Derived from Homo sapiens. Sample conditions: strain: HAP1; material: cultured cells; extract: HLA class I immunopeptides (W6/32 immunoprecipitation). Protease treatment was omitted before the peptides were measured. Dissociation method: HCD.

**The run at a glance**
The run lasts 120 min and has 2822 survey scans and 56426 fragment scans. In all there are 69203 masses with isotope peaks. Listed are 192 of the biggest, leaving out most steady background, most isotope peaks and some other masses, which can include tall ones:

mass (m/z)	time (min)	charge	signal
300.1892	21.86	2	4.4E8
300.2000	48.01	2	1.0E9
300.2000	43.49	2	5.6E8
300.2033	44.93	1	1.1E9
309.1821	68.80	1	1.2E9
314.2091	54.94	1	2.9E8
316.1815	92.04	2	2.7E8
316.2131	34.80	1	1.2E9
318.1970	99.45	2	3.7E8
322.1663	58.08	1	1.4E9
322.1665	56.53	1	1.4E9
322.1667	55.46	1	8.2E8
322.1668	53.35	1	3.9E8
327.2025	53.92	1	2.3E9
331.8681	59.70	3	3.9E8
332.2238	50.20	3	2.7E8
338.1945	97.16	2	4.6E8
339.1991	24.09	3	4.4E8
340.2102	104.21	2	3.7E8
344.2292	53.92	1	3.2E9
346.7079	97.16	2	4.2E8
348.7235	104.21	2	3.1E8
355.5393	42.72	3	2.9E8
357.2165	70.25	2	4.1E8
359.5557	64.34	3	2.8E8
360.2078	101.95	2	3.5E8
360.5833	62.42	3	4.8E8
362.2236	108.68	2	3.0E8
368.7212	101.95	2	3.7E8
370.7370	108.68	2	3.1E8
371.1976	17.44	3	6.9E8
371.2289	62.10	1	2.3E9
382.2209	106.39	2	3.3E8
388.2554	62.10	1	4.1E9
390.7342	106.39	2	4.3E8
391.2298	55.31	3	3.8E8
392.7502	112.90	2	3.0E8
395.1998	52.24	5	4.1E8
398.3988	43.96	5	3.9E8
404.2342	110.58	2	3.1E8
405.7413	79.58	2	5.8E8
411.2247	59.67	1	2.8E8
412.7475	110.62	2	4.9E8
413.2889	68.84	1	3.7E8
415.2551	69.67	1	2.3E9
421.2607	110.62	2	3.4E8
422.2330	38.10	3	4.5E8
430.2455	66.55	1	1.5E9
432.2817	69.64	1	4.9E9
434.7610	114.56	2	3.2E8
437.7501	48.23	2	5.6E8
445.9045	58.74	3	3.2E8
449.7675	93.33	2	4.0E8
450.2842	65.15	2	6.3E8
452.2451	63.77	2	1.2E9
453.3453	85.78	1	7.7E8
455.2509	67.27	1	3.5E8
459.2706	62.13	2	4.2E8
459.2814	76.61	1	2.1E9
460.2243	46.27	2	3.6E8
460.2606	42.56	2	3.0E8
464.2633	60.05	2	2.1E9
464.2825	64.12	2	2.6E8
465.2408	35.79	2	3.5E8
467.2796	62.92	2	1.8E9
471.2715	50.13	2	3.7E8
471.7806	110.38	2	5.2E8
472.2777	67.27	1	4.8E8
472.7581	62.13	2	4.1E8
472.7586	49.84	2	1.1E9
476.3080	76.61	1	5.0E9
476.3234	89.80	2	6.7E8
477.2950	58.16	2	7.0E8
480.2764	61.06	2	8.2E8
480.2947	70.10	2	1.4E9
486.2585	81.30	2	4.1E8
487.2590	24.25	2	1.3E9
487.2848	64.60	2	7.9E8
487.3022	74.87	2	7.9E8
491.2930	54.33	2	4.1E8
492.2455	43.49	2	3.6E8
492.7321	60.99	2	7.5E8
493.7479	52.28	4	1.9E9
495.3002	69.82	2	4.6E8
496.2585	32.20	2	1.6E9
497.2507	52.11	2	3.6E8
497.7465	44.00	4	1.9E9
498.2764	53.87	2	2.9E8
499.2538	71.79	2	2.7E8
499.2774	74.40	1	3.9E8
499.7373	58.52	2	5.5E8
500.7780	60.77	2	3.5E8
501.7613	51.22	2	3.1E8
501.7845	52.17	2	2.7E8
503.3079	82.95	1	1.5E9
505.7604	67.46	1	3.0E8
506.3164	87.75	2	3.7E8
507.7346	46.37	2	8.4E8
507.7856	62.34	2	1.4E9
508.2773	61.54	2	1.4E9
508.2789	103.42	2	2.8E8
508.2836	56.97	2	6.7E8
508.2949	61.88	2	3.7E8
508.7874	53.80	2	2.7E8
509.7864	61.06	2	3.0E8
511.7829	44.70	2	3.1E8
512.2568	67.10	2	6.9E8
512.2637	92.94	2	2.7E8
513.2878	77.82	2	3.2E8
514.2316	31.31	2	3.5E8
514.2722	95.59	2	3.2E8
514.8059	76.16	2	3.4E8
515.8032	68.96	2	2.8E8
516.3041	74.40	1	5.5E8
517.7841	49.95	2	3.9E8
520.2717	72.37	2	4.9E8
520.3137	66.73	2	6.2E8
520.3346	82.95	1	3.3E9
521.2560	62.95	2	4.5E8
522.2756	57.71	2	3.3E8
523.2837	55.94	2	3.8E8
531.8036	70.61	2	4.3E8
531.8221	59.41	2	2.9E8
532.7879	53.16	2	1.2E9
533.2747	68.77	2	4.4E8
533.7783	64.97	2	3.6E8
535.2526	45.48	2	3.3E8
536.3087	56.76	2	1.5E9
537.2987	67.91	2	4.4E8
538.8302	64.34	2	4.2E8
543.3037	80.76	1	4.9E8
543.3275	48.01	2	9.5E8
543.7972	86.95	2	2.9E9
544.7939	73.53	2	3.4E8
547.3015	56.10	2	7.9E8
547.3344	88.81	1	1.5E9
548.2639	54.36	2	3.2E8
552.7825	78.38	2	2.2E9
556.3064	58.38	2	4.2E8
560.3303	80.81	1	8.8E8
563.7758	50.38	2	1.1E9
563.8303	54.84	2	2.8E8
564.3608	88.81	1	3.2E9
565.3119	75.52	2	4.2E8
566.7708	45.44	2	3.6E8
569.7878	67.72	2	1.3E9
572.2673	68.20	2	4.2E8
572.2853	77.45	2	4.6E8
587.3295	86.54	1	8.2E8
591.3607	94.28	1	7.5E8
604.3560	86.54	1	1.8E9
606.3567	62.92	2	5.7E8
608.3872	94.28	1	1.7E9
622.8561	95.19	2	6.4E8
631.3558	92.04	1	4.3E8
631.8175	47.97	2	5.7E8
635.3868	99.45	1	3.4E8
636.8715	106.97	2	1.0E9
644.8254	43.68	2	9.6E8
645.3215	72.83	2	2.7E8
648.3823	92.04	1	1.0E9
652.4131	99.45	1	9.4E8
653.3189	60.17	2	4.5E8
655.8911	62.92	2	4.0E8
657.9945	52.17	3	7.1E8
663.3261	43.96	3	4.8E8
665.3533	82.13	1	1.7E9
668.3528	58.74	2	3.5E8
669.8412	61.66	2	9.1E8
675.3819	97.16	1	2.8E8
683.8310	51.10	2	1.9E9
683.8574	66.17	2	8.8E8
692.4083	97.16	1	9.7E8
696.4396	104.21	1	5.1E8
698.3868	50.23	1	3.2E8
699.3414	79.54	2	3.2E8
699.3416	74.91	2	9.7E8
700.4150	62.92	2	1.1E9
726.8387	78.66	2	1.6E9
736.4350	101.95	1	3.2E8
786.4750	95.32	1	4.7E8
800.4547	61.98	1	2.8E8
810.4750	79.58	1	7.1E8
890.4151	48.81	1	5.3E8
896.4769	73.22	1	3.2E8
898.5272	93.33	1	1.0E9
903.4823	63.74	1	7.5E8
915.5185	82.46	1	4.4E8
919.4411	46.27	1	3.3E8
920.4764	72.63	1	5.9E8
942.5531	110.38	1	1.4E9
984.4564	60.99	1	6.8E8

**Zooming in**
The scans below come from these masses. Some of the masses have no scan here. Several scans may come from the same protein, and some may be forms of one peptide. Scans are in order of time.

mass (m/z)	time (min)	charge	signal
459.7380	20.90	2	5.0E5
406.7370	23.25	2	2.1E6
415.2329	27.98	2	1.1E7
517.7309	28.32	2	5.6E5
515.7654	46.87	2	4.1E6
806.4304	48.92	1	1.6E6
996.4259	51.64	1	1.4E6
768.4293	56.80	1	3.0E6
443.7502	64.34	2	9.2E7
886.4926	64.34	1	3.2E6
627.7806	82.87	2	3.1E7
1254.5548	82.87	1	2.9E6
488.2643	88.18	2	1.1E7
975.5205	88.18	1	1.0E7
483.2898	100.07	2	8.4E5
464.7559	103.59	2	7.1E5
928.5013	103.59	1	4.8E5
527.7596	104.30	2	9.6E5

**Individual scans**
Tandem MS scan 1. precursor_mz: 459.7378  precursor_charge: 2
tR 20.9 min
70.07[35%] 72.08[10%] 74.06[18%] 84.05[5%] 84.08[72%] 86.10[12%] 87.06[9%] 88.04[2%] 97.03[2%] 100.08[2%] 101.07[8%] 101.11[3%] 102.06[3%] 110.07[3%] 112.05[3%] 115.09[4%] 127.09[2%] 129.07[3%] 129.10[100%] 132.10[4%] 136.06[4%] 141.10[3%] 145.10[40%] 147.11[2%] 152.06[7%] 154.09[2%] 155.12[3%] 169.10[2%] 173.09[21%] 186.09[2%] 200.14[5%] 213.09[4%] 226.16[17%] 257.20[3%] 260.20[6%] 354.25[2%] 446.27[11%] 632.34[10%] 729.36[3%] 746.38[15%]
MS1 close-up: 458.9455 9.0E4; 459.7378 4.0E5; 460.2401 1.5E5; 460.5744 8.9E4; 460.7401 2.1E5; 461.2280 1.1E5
Peptide candidates: {"TANGESRAI": "99%"}
Protein: Serine/threonine-protein kinase RIO1 (RIOK1, Q9BRS2)
Matched peaks:
70.07[35%][none] 72.08[10%][none] 74.06[18%][a1] 84.05[5%][Imm-E-18] 84.08[72%][none] 86.10[12%][Imm-L/I] 87.06[9%][Imm-N] 88.04[2%][none] 97.03[2%][none] 100.08[2%][none] 101.07[8%][none] 101.11[3%][none] 102.06[3%][Imm-E] 110.07[3%][none] 112.05[3%][none] 115.09[4%][none] 127.09[2%][none] 129.07[3%][none] 129.10[100%][none] 132.10[4%][y1] 136.06[4%][none] 141.10[3%][none] 145.10[40%][a2] 147.11[2%][none] 152.06[7%][none] 154.09[2%][none] 155.12[3%][none] 169.10[2%][none] 173.09[21%][b2] 186.09[2%][none] 200.14[5%][none] 213.09[4%][none] 226.16[17%][none] 257.20[3%][none] 260.20[6%][none] 354.25[2%][none] 446.27[11%][y4] 632.34[10%][y6] 729.36[3%][y7-17] 746.38[15%][y7]

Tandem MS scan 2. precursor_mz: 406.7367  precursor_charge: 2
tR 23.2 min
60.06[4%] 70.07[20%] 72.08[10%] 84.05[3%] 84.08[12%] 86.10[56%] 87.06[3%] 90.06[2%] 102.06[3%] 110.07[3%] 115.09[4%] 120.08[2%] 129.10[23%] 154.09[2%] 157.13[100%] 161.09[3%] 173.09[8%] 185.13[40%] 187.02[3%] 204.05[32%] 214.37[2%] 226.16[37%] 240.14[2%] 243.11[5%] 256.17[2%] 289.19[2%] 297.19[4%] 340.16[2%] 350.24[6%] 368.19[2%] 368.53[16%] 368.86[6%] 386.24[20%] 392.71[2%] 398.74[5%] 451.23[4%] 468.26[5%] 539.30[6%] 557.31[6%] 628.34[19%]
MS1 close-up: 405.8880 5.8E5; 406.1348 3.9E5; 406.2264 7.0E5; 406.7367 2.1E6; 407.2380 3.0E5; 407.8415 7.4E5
Peptide candidates: {"ALAGNPKAA": "99%"}
Protein: Methylated-DNA--protein-cysteine methyltransferase (MGMT, P16455)
Matched peaks:
60.06[4%][none] 70.07[20%][Imm-P] 72.08[10%][none] 84.05[3%][none] 84.08[12%][Imm-K-17] 86.10[56%][Imm-L/I] 87.06[3%][Imm-N] 90.06[2%][y1] 102.06[3%][none] 110.07[3%][none] 115.09[4%][none] 120.08[2%][none] 129.10[23%][none] 154.09[2%][none] 157.13[100%][a2] 161.09[3%][y2] 173.09[8%][none] 185.13[40%][b2] 187.02[3%][none] 204.05[32%][none] 214.37[2%][none] 226.16[37%][int PK] 240.14[2%][none] 243.11[5%][int AGN] 256.17[2%][b3] 289.19[2%][y3] 297.19[4%][int PKA] 340.16[2%][int AGNP] 350.24[6%][none] 368.19[2%][none] 368.53[16%][none] 368.86[6%][none] 386.24[20%][y4] 392.71[2%][none] 398.74[5%][none] 451.23[4%][none] 468.26[5%][none] 539.30[6%][none] 557.31[6%][y6] 628.34[19%][y7]

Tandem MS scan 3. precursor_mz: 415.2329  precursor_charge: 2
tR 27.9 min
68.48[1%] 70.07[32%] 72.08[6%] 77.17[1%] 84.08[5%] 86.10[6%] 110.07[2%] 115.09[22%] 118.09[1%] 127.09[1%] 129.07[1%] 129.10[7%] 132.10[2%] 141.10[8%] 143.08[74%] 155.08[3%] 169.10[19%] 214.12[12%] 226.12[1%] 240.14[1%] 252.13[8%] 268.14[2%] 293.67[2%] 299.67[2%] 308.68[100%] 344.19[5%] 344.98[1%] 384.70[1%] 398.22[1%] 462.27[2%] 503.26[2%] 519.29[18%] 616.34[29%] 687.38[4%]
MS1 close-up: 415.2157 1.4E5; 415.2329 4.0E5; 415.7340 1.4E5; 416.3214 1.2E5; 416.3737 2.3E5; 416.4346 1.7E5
Peptide candidates: {"AAAPGSRSL": "99%"}
Protein: Forkhead box protein O3B (FOXO3B, A0A2Z4LIS9) (or a close relative)
Matched peaks:
68.48[1%][none] 70.07[32%][Imm-P] 72.08[6%][none] 77.17[1%][none] 84.08[5%][none] 86.10[6%][Imm-L/I] 110.07[2%][none] 115.09[22%][a2] 118.09[1%][none] 127.09[1%][int PG-28] 129.07[1%][none] 129.10[7%][none] 132.10[2%][y1] 141.10[8%][int AP-28] 143.08[74%][b2] 155.08[3%][int PG] 169.10[19%][int AP] 214.12[12%][b3] 226.12[1%][int APG] 240.14[1%][int AAP] 252.13[8%][none] 268.14[2%][none] 293.67[2%][none] 299.67[2%][y6-18(2+)] 308.68[100%][y6(2+)] 344.19[5%][y7(2+)] 344.98[1%][none] 384.70[1%][none] 398.22[1%][int PGSR] 462.27[2%][y4] 503.26[2%][none] 519.29[18%][y5] 616.34[29%][y6] 687.38[4%][y7]

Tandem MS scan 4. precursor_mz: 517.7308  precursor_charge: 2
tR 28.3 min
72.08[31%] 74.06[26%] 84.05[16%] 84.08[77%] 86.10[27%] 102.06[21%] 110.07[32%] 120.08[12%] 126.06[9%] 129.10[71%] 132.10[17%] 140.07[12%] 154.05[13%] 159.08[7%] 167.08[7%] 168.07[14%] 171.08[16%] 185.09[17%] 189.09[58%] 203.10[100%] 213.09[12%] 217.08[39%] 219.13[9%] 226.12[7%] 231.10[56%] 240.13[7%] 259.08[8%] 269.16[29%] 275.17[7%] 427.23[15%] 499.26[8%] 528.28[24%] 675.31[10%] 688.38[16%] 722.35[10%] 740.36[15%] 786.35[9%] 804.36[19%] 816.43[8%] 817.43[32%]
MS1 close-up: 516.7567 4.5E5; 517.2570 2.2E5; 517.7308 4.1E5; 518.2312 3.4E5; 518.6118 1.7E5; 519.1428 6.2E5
Peptide candidates: {"TEEM[+15.9949]TGTHL": "99%"}
Protein: Zinc finger MYM-type protein 1 (ZMYM1, Q5SVZ6)
Matched peaks:
72.08[31%][none] 74.06[26%][a1] 84.05[16%][Imm-E-18] 84.08[77%][none] 86.10[27%][Imm-L/I] 102.06[21%][Imm-E] 110.07[32%][Imm-H] 120.08[12%][none] 126.06[9%][none] 129.10[71%][none] 132.10[17%][y1] 140.07[12%][none] 154.05[13%][none] 159.08[7%][int TG] 167.08[7%][none] 168.07[14%][none] 171.08[16%][none] 185.09[17%][none] 189.09[58%][none] 203.10[100%][a2] 213.09[12%][b2-18] 217.08[39%][none] 219.13[9%][none] 226.12[7%][none] 231.10[56%][b2] 240.13[7%][none] 259.08[8%][none] 269.16[29%][y2] 275.17[7%][none] 427.23[15%][y4] 499.26[8%][none] 528.28[24%][y5] 675.31[10%][y6] 688.38[16%][none] 722.35[10%][none] 740.36[15%][y7-64] 786.35[9%][y7-18] 804.36[19%][y7] 816.43[8%][none] 817.43[32%][none]

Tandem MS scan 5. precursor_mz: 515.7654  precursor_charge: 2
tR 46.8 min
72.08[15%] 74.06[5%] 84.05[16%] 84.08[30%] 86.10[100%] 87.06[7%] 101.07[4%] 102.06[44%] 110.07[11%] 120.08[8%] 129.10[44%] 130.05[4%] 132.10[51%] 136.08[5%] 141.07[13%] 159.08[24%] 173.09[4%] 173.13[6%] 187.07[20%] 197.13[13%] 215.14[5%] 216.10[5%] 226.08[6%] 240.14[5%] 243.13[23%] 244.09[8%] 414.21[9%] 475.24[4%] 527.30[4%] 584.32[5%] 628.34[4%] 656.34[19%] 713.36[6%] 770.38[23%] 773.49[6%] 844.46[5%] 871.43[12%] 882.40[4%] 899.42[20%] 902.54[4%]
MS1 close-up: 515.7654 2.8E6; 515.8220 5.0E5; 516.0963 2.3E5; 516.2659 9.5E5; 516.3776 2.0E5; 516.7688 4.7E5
Peptide candidates: {"GEARLENEI": "99%"}
Protein: Transcriptional regulator Kaiso (ZBTB33, Q86T24)
Matched peaks:
72.08[15%][none] 74.06[5%][none] 84.05[16%][Imm-E-18] 84.08[30%][none] 86.10[100%][Imm-L/I] 87.06[7%][Imm-N] 101.07[4%][none] 102.06[44%][Imm-E] 110.07[11%][none] 120.08[8%][none] 129.10[44%][none] 130.05[4%][none] 132.10[51%][y1] 136.08[5%][none] 141.07[13%][none] 159.08[24%][a2] 173.09[4%][none] 173.13[6%][none] 187.07[20%][b2] 197.13[13%][none] 215.14[5%][none] 216.10[5%][int EN-28] 226.08[6%][int EN-18] 240.14[5%][none] 243.13[23%][y2-18] 244.09[8%][int EN] 414.21[9%][b4] 475.24[4%][none] 527.30[4%][b5] 584.32[5%][none] 628.34[4%][a6] 656.34[19%][b6] 713.36[6%][none] 770.38[23%][b7] 773.49[6%][none] 844.46[5%][y7] 871.43[12%][a8] 882.40[4%][b8-17] 899.42[20%][b8] 902.54[4%][none]

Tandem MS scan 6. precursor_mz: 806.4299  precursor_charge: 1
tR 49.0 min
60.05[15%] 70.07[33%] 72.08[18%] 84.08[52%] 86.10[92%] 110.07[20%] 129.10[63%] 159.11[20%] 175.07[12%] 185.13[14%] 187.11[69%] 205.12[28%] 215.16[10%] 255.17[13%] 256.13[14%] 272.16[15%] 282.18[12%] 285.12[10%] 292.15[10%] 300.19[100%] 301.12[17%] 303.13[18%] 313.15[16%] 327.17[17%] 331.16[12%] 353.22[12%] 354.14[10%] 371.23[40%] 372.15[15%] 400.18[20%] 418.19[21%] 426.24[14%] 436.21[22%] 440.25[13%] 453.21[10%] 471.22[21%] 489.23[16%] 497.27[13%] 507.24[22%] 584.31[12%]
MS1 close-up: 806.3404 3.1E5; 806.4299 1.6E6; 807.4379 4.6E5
Peptide candidates: {"SVIASGSSV": "99%"}
Protein: Histone-arginine methyltransferase CARM1 (CARM1, Q86X55)
Matched peaks:
60.05[15%][a1] 70.07[33%][none] 72.08[18%][Imm-V] 84.08[52%][none] 86.10[92%][Imm-L/I] 110.07[20%][none] 129.10[63%][none] 159.11[20%][a2] 175.07[12%][int SS] 185.13[14%][int IA] 187.11[69%][b2] 205.12[28%][y2] 215.16[10%][none] 255.17[13%][none] 256.13[14%][none] 272.16[15%][int IAS] 282.18[12%][none] 285.12[10%][none] 292.15[10%][y3] 300.19[100%][b3] 301.12[17%][none] 303.13[18%][int ASGS] 313.15[16%][none] 327.17[17%][none] 331.16[12%][y4-18] 353.22[12%][b4-18] 354.14[10%][none] 371.23[40%][b4] 372.15[15%][none] 400.18[20%][none] 418.19[21%][y5-18] 426.24[14%][none] 436.21[22%][y5] 440.25[13%][b5-18] 453.21[10%][none] 471.22[21%][none] 489.23[16%][y6-18] 497.27[13%][b6-18] 507.24[22%][y6] 584.31[12%][b7-18]

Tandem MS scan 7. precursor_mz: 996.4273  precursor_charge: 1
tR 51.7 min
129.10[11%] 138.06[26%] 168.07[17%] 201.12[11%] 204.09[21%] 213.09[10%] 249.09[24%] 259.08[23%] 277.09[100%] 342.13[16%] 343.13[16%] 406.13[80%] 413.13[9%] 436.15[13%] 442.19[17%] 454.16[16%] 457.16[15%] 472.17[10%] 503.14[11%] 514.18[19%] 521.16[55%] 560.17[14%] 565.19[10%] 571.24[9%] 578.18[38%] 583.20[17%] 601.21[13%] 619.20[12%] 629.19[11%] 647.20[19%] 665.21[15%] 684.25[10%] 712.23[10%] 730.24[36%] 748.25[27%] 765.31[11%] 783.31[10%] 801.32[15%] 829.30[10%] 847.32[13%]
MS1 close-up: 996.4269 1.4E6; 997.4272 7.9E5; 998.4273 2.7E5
Peptide candidates: {"M[+15.9949]EEDGSTVL": "99%"}
Protein: Transforming acidic coiled-coil-containing protein 1 (TACC1, O75410)
Matched peaks:
129.10[11%][none] 138.06[26%][none] 168.07[17%][none] 201.12[11%][int TV] 204.09[21%][none] 213.09[10%][b2-64] 249.09[24%][a2] 259.08[23%][none] 277.09[100%][b2] 342.13[16%][b3-64] 343.13[16%][none] 406.13[80%][b3] 413.13[9%][none] 436.15[13%][none] 442.19[17%][none] 454.16[16%][none] 457.16[15%][b4-64] 472.17[10%][none] 503.14[11%][b4-18] 514.18[19%][b5-64] 521.16[55%][b4] 560.17[14%][b5-18] 565.19[10%][none] 571.24[9%][none] 578.18[38%][b5] 583.20[17%][none] 601.21[13%][b6-64] 619.20[12%][none] 629.19[11%][none] 647.20[19%][b6-18] 665.21[15%][b6] 684.25[10%][none] 712.23[10%][none] 730.24[36%][none] 748.25[27%][b7-18] 765.31[11%][none] 783.31[10%][none] 801.32[15%][none] 829.30[10%][none] 847.32[13%][b8-18]

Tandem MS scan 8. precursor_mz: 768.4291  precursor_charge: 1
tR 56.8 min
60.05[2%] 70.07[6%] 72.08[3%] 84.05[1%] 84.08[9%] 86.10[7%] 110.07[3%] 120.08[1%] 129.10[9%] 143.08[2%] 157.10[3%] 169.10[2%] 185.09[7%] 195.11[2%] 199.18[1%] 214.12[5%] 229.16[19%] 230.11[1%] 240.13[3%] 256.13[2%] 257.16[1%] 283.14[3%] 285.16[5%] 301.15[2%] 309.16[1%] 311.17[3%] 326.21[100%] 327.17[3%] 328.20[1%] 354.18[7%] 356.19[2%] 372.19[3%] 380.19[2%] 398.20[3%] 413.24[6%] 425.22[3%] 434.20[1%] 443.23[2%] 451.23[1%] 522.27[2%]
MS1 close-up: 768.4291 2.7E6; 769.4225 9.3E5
Peptide candidates: {"AAAAASPPL": "99%"}
Protein: Synaptic vesicle membrane protein VAT-1 homolog (VAT1, Q99536)
Matched peaks:
60.05[2%][Imm-S] 70.07[6%][Imm-P] 72.08[3%][none] 84.05[1%][none] 84.08[9%][none] 86.10[7%][Imm-L/I] 110.07[3%][none] 120.08[1%][none] 129.10[9%][none] 143.08[2%][b2] 157.10[3%][int SP-28] 169.10[2%][none] 185.09[7%][int SP] 195.11[2%][int PP] 199.18[1%][none] 214.12[5%][b3] 229.16[19%][y2] 230.11[1%][int AAS] 240.13[3%][none] 256.13[2%][int ASP] 257.16[1%][a4] 283.14[3%][none] 285.16[5%][b4] 301.15[2%][int AAAS] 309.16[1%][none] 311.17[3%][none] 326.21[100%][y3] 327.17[3%][int AASP] 328.20[1%][a5] 354.18[7%][none] 356.19[2%][b5] 372.19[3%][none] 380.19[2%][none] 398.20[3%][none] 413.24[6%][y4] 425.22[3%][b6-18] 434.20[1%][none] 443.23[2%][b6] 451.23[1%][none] 522.27[2%][b7-18]

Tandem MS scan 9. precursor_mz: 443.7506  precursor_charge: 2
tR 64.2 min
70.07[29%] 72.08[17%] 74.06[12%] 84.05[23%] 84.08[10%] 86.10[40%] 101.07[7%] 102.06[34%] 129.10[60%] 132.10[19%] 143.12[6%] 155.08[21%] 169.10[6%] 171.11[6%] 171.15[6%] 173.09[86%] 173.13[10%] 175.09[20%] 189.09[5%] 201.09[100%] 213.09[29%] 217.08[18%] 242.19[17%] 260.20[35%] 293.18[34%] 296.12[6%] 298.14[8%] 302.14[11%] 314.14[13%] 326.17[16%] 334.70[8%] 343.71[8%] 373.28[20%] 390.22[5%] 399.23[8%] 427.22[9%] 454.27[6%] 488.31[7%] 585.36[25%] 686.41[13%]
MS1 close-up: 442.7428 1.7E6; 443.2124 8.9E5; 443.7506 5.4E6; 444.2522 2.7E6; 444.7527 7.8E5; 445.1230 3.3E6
Peptide candidates: {"AETPDIKL": "99%"}
Protein: Small ribosomal subunit protein uS7 (RPS5, P46782)
Matched peaks:
70.07[29%][Imm-P] 72.08[17%][none] 74.06[12%][Imm-T] 84.05[23%][Imm-E-18] 84.08[10%][Imm-K-17] 86.10[40%][Imm-L/I] 101.07[7%][none] 102.06[34%][Imm-E] 129.10[60%][none] 132.10[19%][y1] 143.12[6%][none] 155.08[21%][none] 169.10[6%][none] 171.11[6%][none] 171.15[6%][none] 173.09[86%][a2] 173.13[10%][none] 175.09[20%][none] 189.09[5%][none] 201.09[100%][b2] 213.09[29%][int PD] 217.08[18%][none] 242.19[17%][y2-18] 260.20[35%][y2] 293.18[34%][y5(2+)] 296.12[6%][int TPD-18] 298.14[8%][none] 302.14[11%][b3] 314.14[13%][int TPD] 326.17[16%][int PDI] 334.70[8%][y6-18(2+)] 343.71[8%][y6(2+)] 373.28[20%][y3] 390.22[5%][none] 399.23[8%][y7-18(2+)] 427.22[9%][int TPDI] 454.27[6%][int PDIK] 488.31[7%][y4] 585.36[25%][y5] 686.41[13%][y6]

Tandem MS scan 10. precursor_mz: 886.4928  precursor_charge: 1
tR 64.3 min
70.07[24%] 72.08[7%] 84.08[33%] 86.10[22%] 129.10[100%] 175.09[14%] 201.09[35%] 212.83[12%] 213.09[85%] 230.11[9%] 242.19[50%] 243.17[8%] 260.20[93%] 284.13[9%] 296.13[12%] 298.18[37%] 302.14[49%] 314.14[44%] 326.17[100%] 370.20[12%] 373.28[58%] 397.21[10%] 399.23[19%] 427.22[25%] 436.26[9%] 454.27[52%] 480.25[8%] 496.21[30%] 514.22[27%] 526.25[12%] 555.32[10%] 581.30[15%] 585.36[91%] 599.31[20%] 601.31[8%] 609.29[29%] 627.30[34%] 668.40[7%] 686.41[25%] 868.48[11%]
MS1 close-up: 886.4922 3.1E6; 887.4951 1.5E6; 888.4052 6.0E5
Same neutral mass as scan 9, in a different charge state and at about the same time. The peaks in common include that scan's b2, b3, y2, y3, y5 and y6.
Peptide candidates: {"AETPDIKL": "99%"}
Protein: Small ribosomal subunit protein uS7 (RPS5, P46782)
Matched peaks:
70.07[24%][Imm-P] 72.08[7%][none] 84.08[33%][Imm-K-17] 86.10[22%][Imm-L/I] 129.10[100%][none] 175.09[14%][none] 201.09[35%][b2] 212.83[12%][none] 213.09[85%][int PD] 230.11[9%][none] 242.19[50%][y2-18] 243.17[8%][none] 260.20[93%][y2] 284.13[9%][none] 296.13[12%][int TPD-18] 298.18[37%][none] 302.14[49%][b3] 314.14[44%][int TPD] 326.17[100%][int PDI] 370.20[12%][none] 373.28[58%][y3] 397.21[10%][none] 399.23[19%][none] 427.22[25%][int TPDI] 436.26[9%][none] 454.27[52%][int PDIK] 480.25[8%][none] 496.21[30%][b5-18] 514.22[27%][b5] 526.25[12%][none] 555.32[10%][none] 581.30[15%][none] 585.36[91%][y5] 599.31[20%][a6] 601.31[8%][none] 609.29[29%][b6-18] 627.30[34%][b6] 668.40[7%][y6-18] 686.41[25%][y6] 868.48[11%][p-18]

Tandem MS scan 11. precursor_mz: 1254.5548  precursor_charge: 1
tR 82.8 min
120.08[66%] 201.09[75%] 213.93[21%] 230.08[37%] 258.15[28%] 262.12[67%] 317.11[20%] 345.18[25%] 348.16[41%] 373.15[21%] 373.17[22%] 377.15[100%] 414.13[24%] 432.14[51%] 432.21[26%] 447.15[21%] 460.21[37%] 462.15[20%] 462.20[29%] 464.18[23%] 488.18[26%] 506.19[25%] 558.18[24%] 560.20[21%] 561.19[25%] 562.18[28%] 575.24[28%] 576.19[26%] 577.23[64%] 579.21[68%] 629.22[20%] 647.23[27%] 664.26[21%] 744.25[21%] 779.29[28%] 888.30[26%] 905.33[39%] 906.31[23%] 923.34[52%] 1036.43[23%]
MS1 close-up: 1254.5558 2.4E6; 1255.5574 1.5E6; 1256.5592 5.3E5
Peptide candidates: {"AEFNDSDSGISL": "99%"}
Protein: Nuclear factor erythroid 2-related factor 2 (NFE2L2, Q16236)
Matched peaks:
120.08[66%][Imm-F] 201.09[75%][b2] 213.93[21%][none] 230.08[37%][none] 258.15[28%][int SGI] 262.12[67%][none] 317.11[20%][int NDS] 345.18[25%][int SGIS] 348.16[41%][b3] 373.15[21%][none] 373.17[22%][int DSGI] 377.15[100%][int FND] 414.13[24%][none] 432.14[51%][int NDSD] 432.21[26%][none] 447.15[21%][none] 460.21[37%][none] 462.15[20%][none] 462.20[29%][b4] 464.18[23%][int FNDS] 488.18[26%][none] 506.19[25%][int EFND] 558.18[24%][none] 560.20[21%][none] 561.19[25%][none] 562.18[28%][none] 575.24[28%][none] 576.19[26%][none] 577.23[64%][b5] 579.21[68%][none] 629.22[20%][none] 647.23[27%][b6-17] 664.26[21%][b6] 744.25[21%][none] 779.29[28%][b7] 888.30[26%][none] 905.33[39%][b9-18] 906.31[23%][b9-17] 923.34[52%][b9] 1036.43[23%][b10]

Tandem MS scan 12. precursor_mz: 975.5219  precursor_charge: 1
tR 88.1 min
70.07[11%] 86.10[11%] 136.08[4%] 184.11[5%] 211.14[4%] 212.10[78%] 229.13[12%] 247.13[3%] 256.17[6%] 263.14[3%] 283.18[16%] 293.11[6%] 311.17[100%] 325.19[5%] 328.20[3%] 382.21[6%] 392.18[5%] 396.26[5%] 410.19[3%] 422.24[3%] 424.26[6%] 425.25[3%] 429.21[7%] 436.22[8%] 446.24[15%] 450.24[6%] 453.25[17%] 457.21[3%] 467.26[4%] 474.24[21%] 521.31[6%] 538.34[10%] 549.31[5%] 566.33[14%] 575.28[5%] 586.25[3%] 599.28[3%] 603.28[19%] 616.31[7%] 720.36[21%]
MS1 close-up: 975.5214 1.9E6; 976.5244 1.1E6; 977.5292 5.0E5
Peptide candidates: {"AALPNVYEV": "99%"}
Protein: DNA replication licensing factor MCM5 (MCM5, P33992)
Matched peaks:
70.07[11%][Imm-P] 86.10[11%][Imm-L/I] 136.08[4%][Imm-Y] 184.11[5%][none] 211.14[4%][none] 212.10[78%][none] 229.13[12%][none] 247.13[3%][y2] 256.17[6%][b3] 263.14[3%][none] 283.18[16%][none] 293.11[6%][none] 311.17[100%][none] 325.19[5%][none] 328.20[3%][none] 382.21[6%][none] 392.18[5%][y3-18] 396.26[5%][none] 410.19[3%][y3] 422.24[3%][none] 424.26[6%][none] 425.25[3%][none] 429.21[7%][none] 436.22[8%][none] 446.24[15%][none] 450.24[6%][b5-17] 453.25[17%][none] 457.21[3%][none] 467.26[4%][b5] 474.24[21%][none] 521.31[6%][none] 538.34[10%][a6] 549.31[5%][b6-17] 566.33[14%][b6] 575.28[5%][none] 586.25[3%][none] 599.28[3%][none] 603.28[19%][none] 616.31[7%][none] 720.36[21%][y6]

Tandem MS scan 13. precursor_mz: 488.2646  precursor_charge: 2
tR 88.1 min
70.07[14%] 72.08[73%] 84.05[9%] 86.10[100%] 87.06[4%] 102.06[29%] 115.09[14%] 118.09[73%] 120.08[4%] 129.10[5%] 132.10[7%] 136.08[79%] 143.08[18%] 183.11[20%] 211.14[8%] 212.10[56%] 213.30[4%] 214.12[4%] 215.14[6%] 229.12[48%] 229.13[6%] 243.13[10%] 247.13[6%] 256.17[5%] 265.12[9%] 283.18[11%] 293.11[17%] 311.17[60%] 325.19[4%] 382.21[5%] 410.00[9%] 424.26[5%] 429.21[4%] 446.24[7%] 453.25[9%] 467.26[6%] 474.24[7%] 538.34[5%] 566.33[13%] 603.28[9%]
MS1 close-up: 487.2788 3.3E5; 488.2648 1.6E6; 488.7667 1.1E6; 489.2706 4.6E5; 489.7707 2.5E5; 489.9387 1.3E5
The same neutral mass as scan 12, at another charge and at about the same time. The peaks in common include scan 12's b3, b5, b6 and y2.
Peptide candidates: {"AALPNVYEV": "99%"}
Protein: DNA replication licensing factor MCM5 (MCM5, P33992)
Matched peaks:
70.07[14%][Imm-P] 72.08[73%][Imm-V] 84.05[9%][Imm-E-18] 86.10[100%][Imm-L/I] 87.06[4%][Imm-N] 102.06[29%][Imm-E] 115.09[14%][a2] 118.09[73%][y1] 120.08[4%][none] 129.10[5%][none] 132.10[7%][none] 136.08[79%][Imm-Y] 143.08[18%][b2] 183.11[20%][none] 211.14[8%][int LP] 212.10[56%][int PN] 213.30[4%][none] 214.12[4%][int NV] 215.14[6%][none] 229.12[48%][y2-18] 229.13[6%][none] 243.13[10%][none] 247.13[6%][y2] 256.17[5%][b3] 265.12[9%][int YE-28] 283.18[11%][none] 293.11[17%][int YE] 311.17[60%][int PNV] 325.19[4%][int LPN] 382.21[5%][none] 410.00[9%][none] 424.26[5%][int LPNV] 429.21[4%][none] 446.24[7%][none] 453.25[9%][none] 467.26[6%][b5] 474.24[7%][int PNVY] 538.34[5%][a6] 566.33[13%][b6] 603.28[9%][int PNVYE]

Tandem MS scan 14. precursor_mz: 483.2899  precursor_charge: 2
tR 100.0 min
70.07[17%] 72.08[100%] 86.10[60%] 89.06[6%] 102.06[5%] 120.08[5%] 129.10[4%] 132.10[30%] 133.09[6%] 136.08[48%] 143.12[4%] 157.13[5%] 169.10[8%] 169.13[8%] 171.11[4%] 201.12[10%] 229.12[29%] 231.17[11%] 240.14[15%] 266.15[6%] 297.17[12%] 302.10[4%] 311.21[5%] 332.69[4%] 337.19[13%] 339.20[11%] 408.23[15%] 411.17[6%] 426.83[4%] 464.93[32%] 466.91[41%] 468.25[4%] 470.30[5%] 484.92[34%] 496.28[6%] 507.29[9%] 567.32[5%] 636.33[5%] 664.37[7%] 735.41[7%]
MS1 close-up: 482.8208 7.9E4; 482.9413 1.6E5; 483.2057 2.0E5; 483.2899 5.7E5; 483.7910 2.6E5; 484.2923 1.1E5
Peptide candidates: {"VEVPAPAAVL": "99%"}
Protein: Methylated-DNA--protein-cysteine methyltransferase (MGMT, P16455)
Matched peaks:
70.07[17%][Imm-P] 72.08[100%][Imm-V] 86.10[60%][Imm-L/I] 89.06[6%][none] 102.06[5%][Imm-E] 120.08[5%][none] 129.10[4%][none] 132.10[30%][y1] 133.09[6%][none] 136.08[48%][none] 143.12[4%][int AV-28] 157.13[5%][none] 169.10[8%][int PA] 169.13[8%][none] 171.11[4%][int AV] 201.12[10%][a2] 229.12[29%][b2] 231.17[11%][y2] 240.14[15%][int APA] 266.15[6%][int PAP] 297.17[12%][none] 302.10[4%][none] 311.21[5%][none] 332.69[4%][none] 337.19[13%][int PAPA] 339.20[11%][int PAAV] 408.23[15%][int PAPAA] 411.17[6%][none] 426.83[4%][none] 464.93[32%][none] 466.91[41%][none] 468.25[4%][none] 470.30[5%][y5] 484.92[34%][none] 496.28[6%][b5] 507.29[9%][int PAPAAV] 567.32[5%][none] 636.33[5%][none] 664.37[7%][b7] 735.41[7%][b8]

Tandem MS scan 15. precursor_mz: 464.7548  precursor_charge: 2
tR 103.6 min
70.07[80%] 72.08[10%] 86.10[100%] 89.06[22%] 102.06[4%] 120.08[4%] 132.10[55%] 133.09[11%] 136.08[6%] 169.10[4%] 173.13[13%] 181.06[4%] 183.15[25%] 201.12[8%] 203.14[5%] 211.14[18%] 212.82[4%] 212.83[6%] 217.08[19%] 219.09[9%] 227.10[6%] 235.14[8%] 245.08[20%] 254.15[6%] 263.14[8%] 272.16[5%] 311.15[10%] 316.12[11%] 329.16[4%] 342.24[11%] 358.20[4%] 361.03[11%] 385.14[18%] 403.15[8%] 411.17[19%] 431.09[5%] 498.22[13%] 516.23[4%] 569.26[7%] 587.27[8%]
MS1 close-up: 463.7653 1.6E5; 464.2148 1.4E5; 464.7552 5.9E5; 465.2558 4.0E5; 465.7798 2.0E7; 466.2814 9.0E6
Peptide candidates: {"DEASIAPIL": "99%"}
Protein: FAD synthase (FLAD1, Q8NFF5)
Matched peaks:
70.07[80%][Imm-P] 72.08[10%][none] 86.10[100%][Imm-L/I] 89.06[22%][none] 102.06[4%][Imm-E] 120.08[4%][none] 132.10[55%][y1] 133.09[11%][none] 136.08[6%][none] 169.10[4%][int AP] 173.13[13%][int SI-28] 181.06[4%][none] 183.15[25%][int PI-28] 201.12[8%][int SI] 203.14[5%][none] 211.14[18%][int PI] 212.82[4%][none] 212.83[6%][none] 217.08[19%][a2] 219.09[9%][none] 227.10[6%][none] 235.14[8%][none] 245.08[20%][b2] 254.15[6%][int ASI-18] 263.14[8%][none] 272.16[5%][int ASI] 311.15[10%][none] 316.12[11%][b3] 329.16[4%][none] 342.24[11%][y3] 358.20[4%][none] 361.03[11%][none] 385.14[18%][b4-18] 403.15[8%][b4] 411.17[19%][none] 431.09[5%][none] 498.22[13%][b5-18] 516.23[4%][b5] 569.26[7%][b6-18] 587.27[8%][b6]

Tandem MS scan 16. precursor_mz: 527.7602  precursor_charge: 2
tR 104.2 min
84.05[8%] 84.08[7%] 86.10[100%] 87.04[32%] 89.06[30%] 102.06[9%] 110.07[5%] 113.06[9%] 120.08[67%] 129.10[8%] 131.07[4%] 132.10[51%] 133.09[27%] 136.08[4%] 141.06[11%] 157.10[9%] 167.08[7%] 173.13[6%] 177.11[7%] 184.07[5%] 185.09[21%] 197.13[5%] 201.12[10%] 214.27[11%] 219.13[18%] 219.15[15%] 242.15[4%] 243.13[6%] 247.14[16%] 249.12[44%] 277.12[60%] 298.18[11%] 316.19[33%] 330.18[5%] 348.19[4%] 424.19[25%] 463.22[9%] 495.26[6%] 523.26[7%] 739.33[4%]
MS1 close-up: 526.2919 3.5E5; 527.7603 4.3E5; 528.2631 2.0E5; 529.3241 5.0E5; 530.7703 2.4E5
Peptide candidates: {"FEFVTDPSI": "98%"}
Protein: Serine/threonine-protein kinase RIO1 (RIOK1, Q9BRS2)
Matched peaks:
84.05[8%][Imm-E-18] 84.08[7%][none] 86.10[100%][Imm-L/I] 87.04[32%][none] 89.06[30%][none] 102.06[9%][Imm-E] 110.07[5%][none] 113.06[9%][none] 120.08[67%][Imm-F] 129.10[8%][none] 131.07[4%][none] 132.10[51%][y1] 133.09[27%][none] 136.08[4%][none] 141.06[11%][none] 157.10[9%][int PS-28] 167.08[7%][int PS-18] 173.13[6%][none] 177.11[7%][none] 184.07[5%][none] 185.09[21%][int PS] 197.13[5%][none] 201.12[10%][y2-18] 214.27[11%][none] 219.13[18%][y2] 219.15[15%][int FV-28] 242.15[4%][none] 243.13[6%][none] 247.14[16%][int FV] 249.12[44%][a2] 277.12[60%][b2] 298.18[11%][y3-18] 316.19[33%][y3] 330.18[5%][int FVT-18] 348.19[4%][int FVT] 424.19[25%][b3] 463.22[9%][int FVTD] 495.26[6%][a4] 523.26[7%][b4] 739.33[4%][b6]

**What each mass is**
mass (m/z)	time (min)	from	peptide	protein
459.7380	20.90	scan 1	TANGESRAI	RIOK1
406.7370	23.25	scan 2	ALAGNPKAA	MGMT
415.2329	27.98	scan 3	AAAPGSRSL	FOXO3B (or a close relative)
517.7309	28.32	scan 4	TEEM[+15.9949]TGTHL	ZMYM1
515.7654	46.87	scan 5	GEARLENEI	ZBTB33
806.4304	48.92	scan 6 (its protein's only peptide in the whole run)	SVIASGSSV	CARM1 (rests on one peptide)
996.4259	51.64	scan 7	M[+15.9949]EEDGSTVL	TACC1
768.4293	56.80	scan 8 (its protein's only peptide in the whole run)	AAAAASPPL	VAT1 (rests on one peptide)
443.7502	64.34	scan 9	AETPDIKL	RPS5
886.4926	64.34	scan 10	AETPDIKL	RPS5
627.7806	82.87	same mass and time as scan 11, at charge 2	AEFNDSDSGISL	NFE2L2
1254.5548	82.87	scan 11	AEFNDSDSGISL	NFE2L2
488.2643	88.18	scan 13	AALPNVYEV	MCM5
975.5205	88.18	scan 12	AALPNVYEV	MCM5
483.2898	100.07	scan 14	VEVPAPAAVL	MGMT
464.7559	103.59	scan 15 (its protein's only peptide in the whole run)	DEASIAPIL	FLAD1 (rests on one peptide)
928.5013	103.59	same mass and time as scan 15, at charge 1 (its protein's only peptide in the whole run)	DEASIAPIL	FLAD1 (rests on one peptide)
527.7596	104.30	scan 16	FEFVTDPSI	RIOK1

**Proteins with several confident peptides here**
- Scans 1 and 16: 2 peptides of Serine/threonine-protein kinase RIO1 (RIOK1, Q9BRS2). These scans cover residues 199-207 and 382-390 of its 568 residues.
- Scans 2 and 14: 2 peptides of Methylated-DNA--protein-cysteine methyltransferase (MGMT, P16455). These scans cover residues 44-53 and 119-127 of its 207 residues.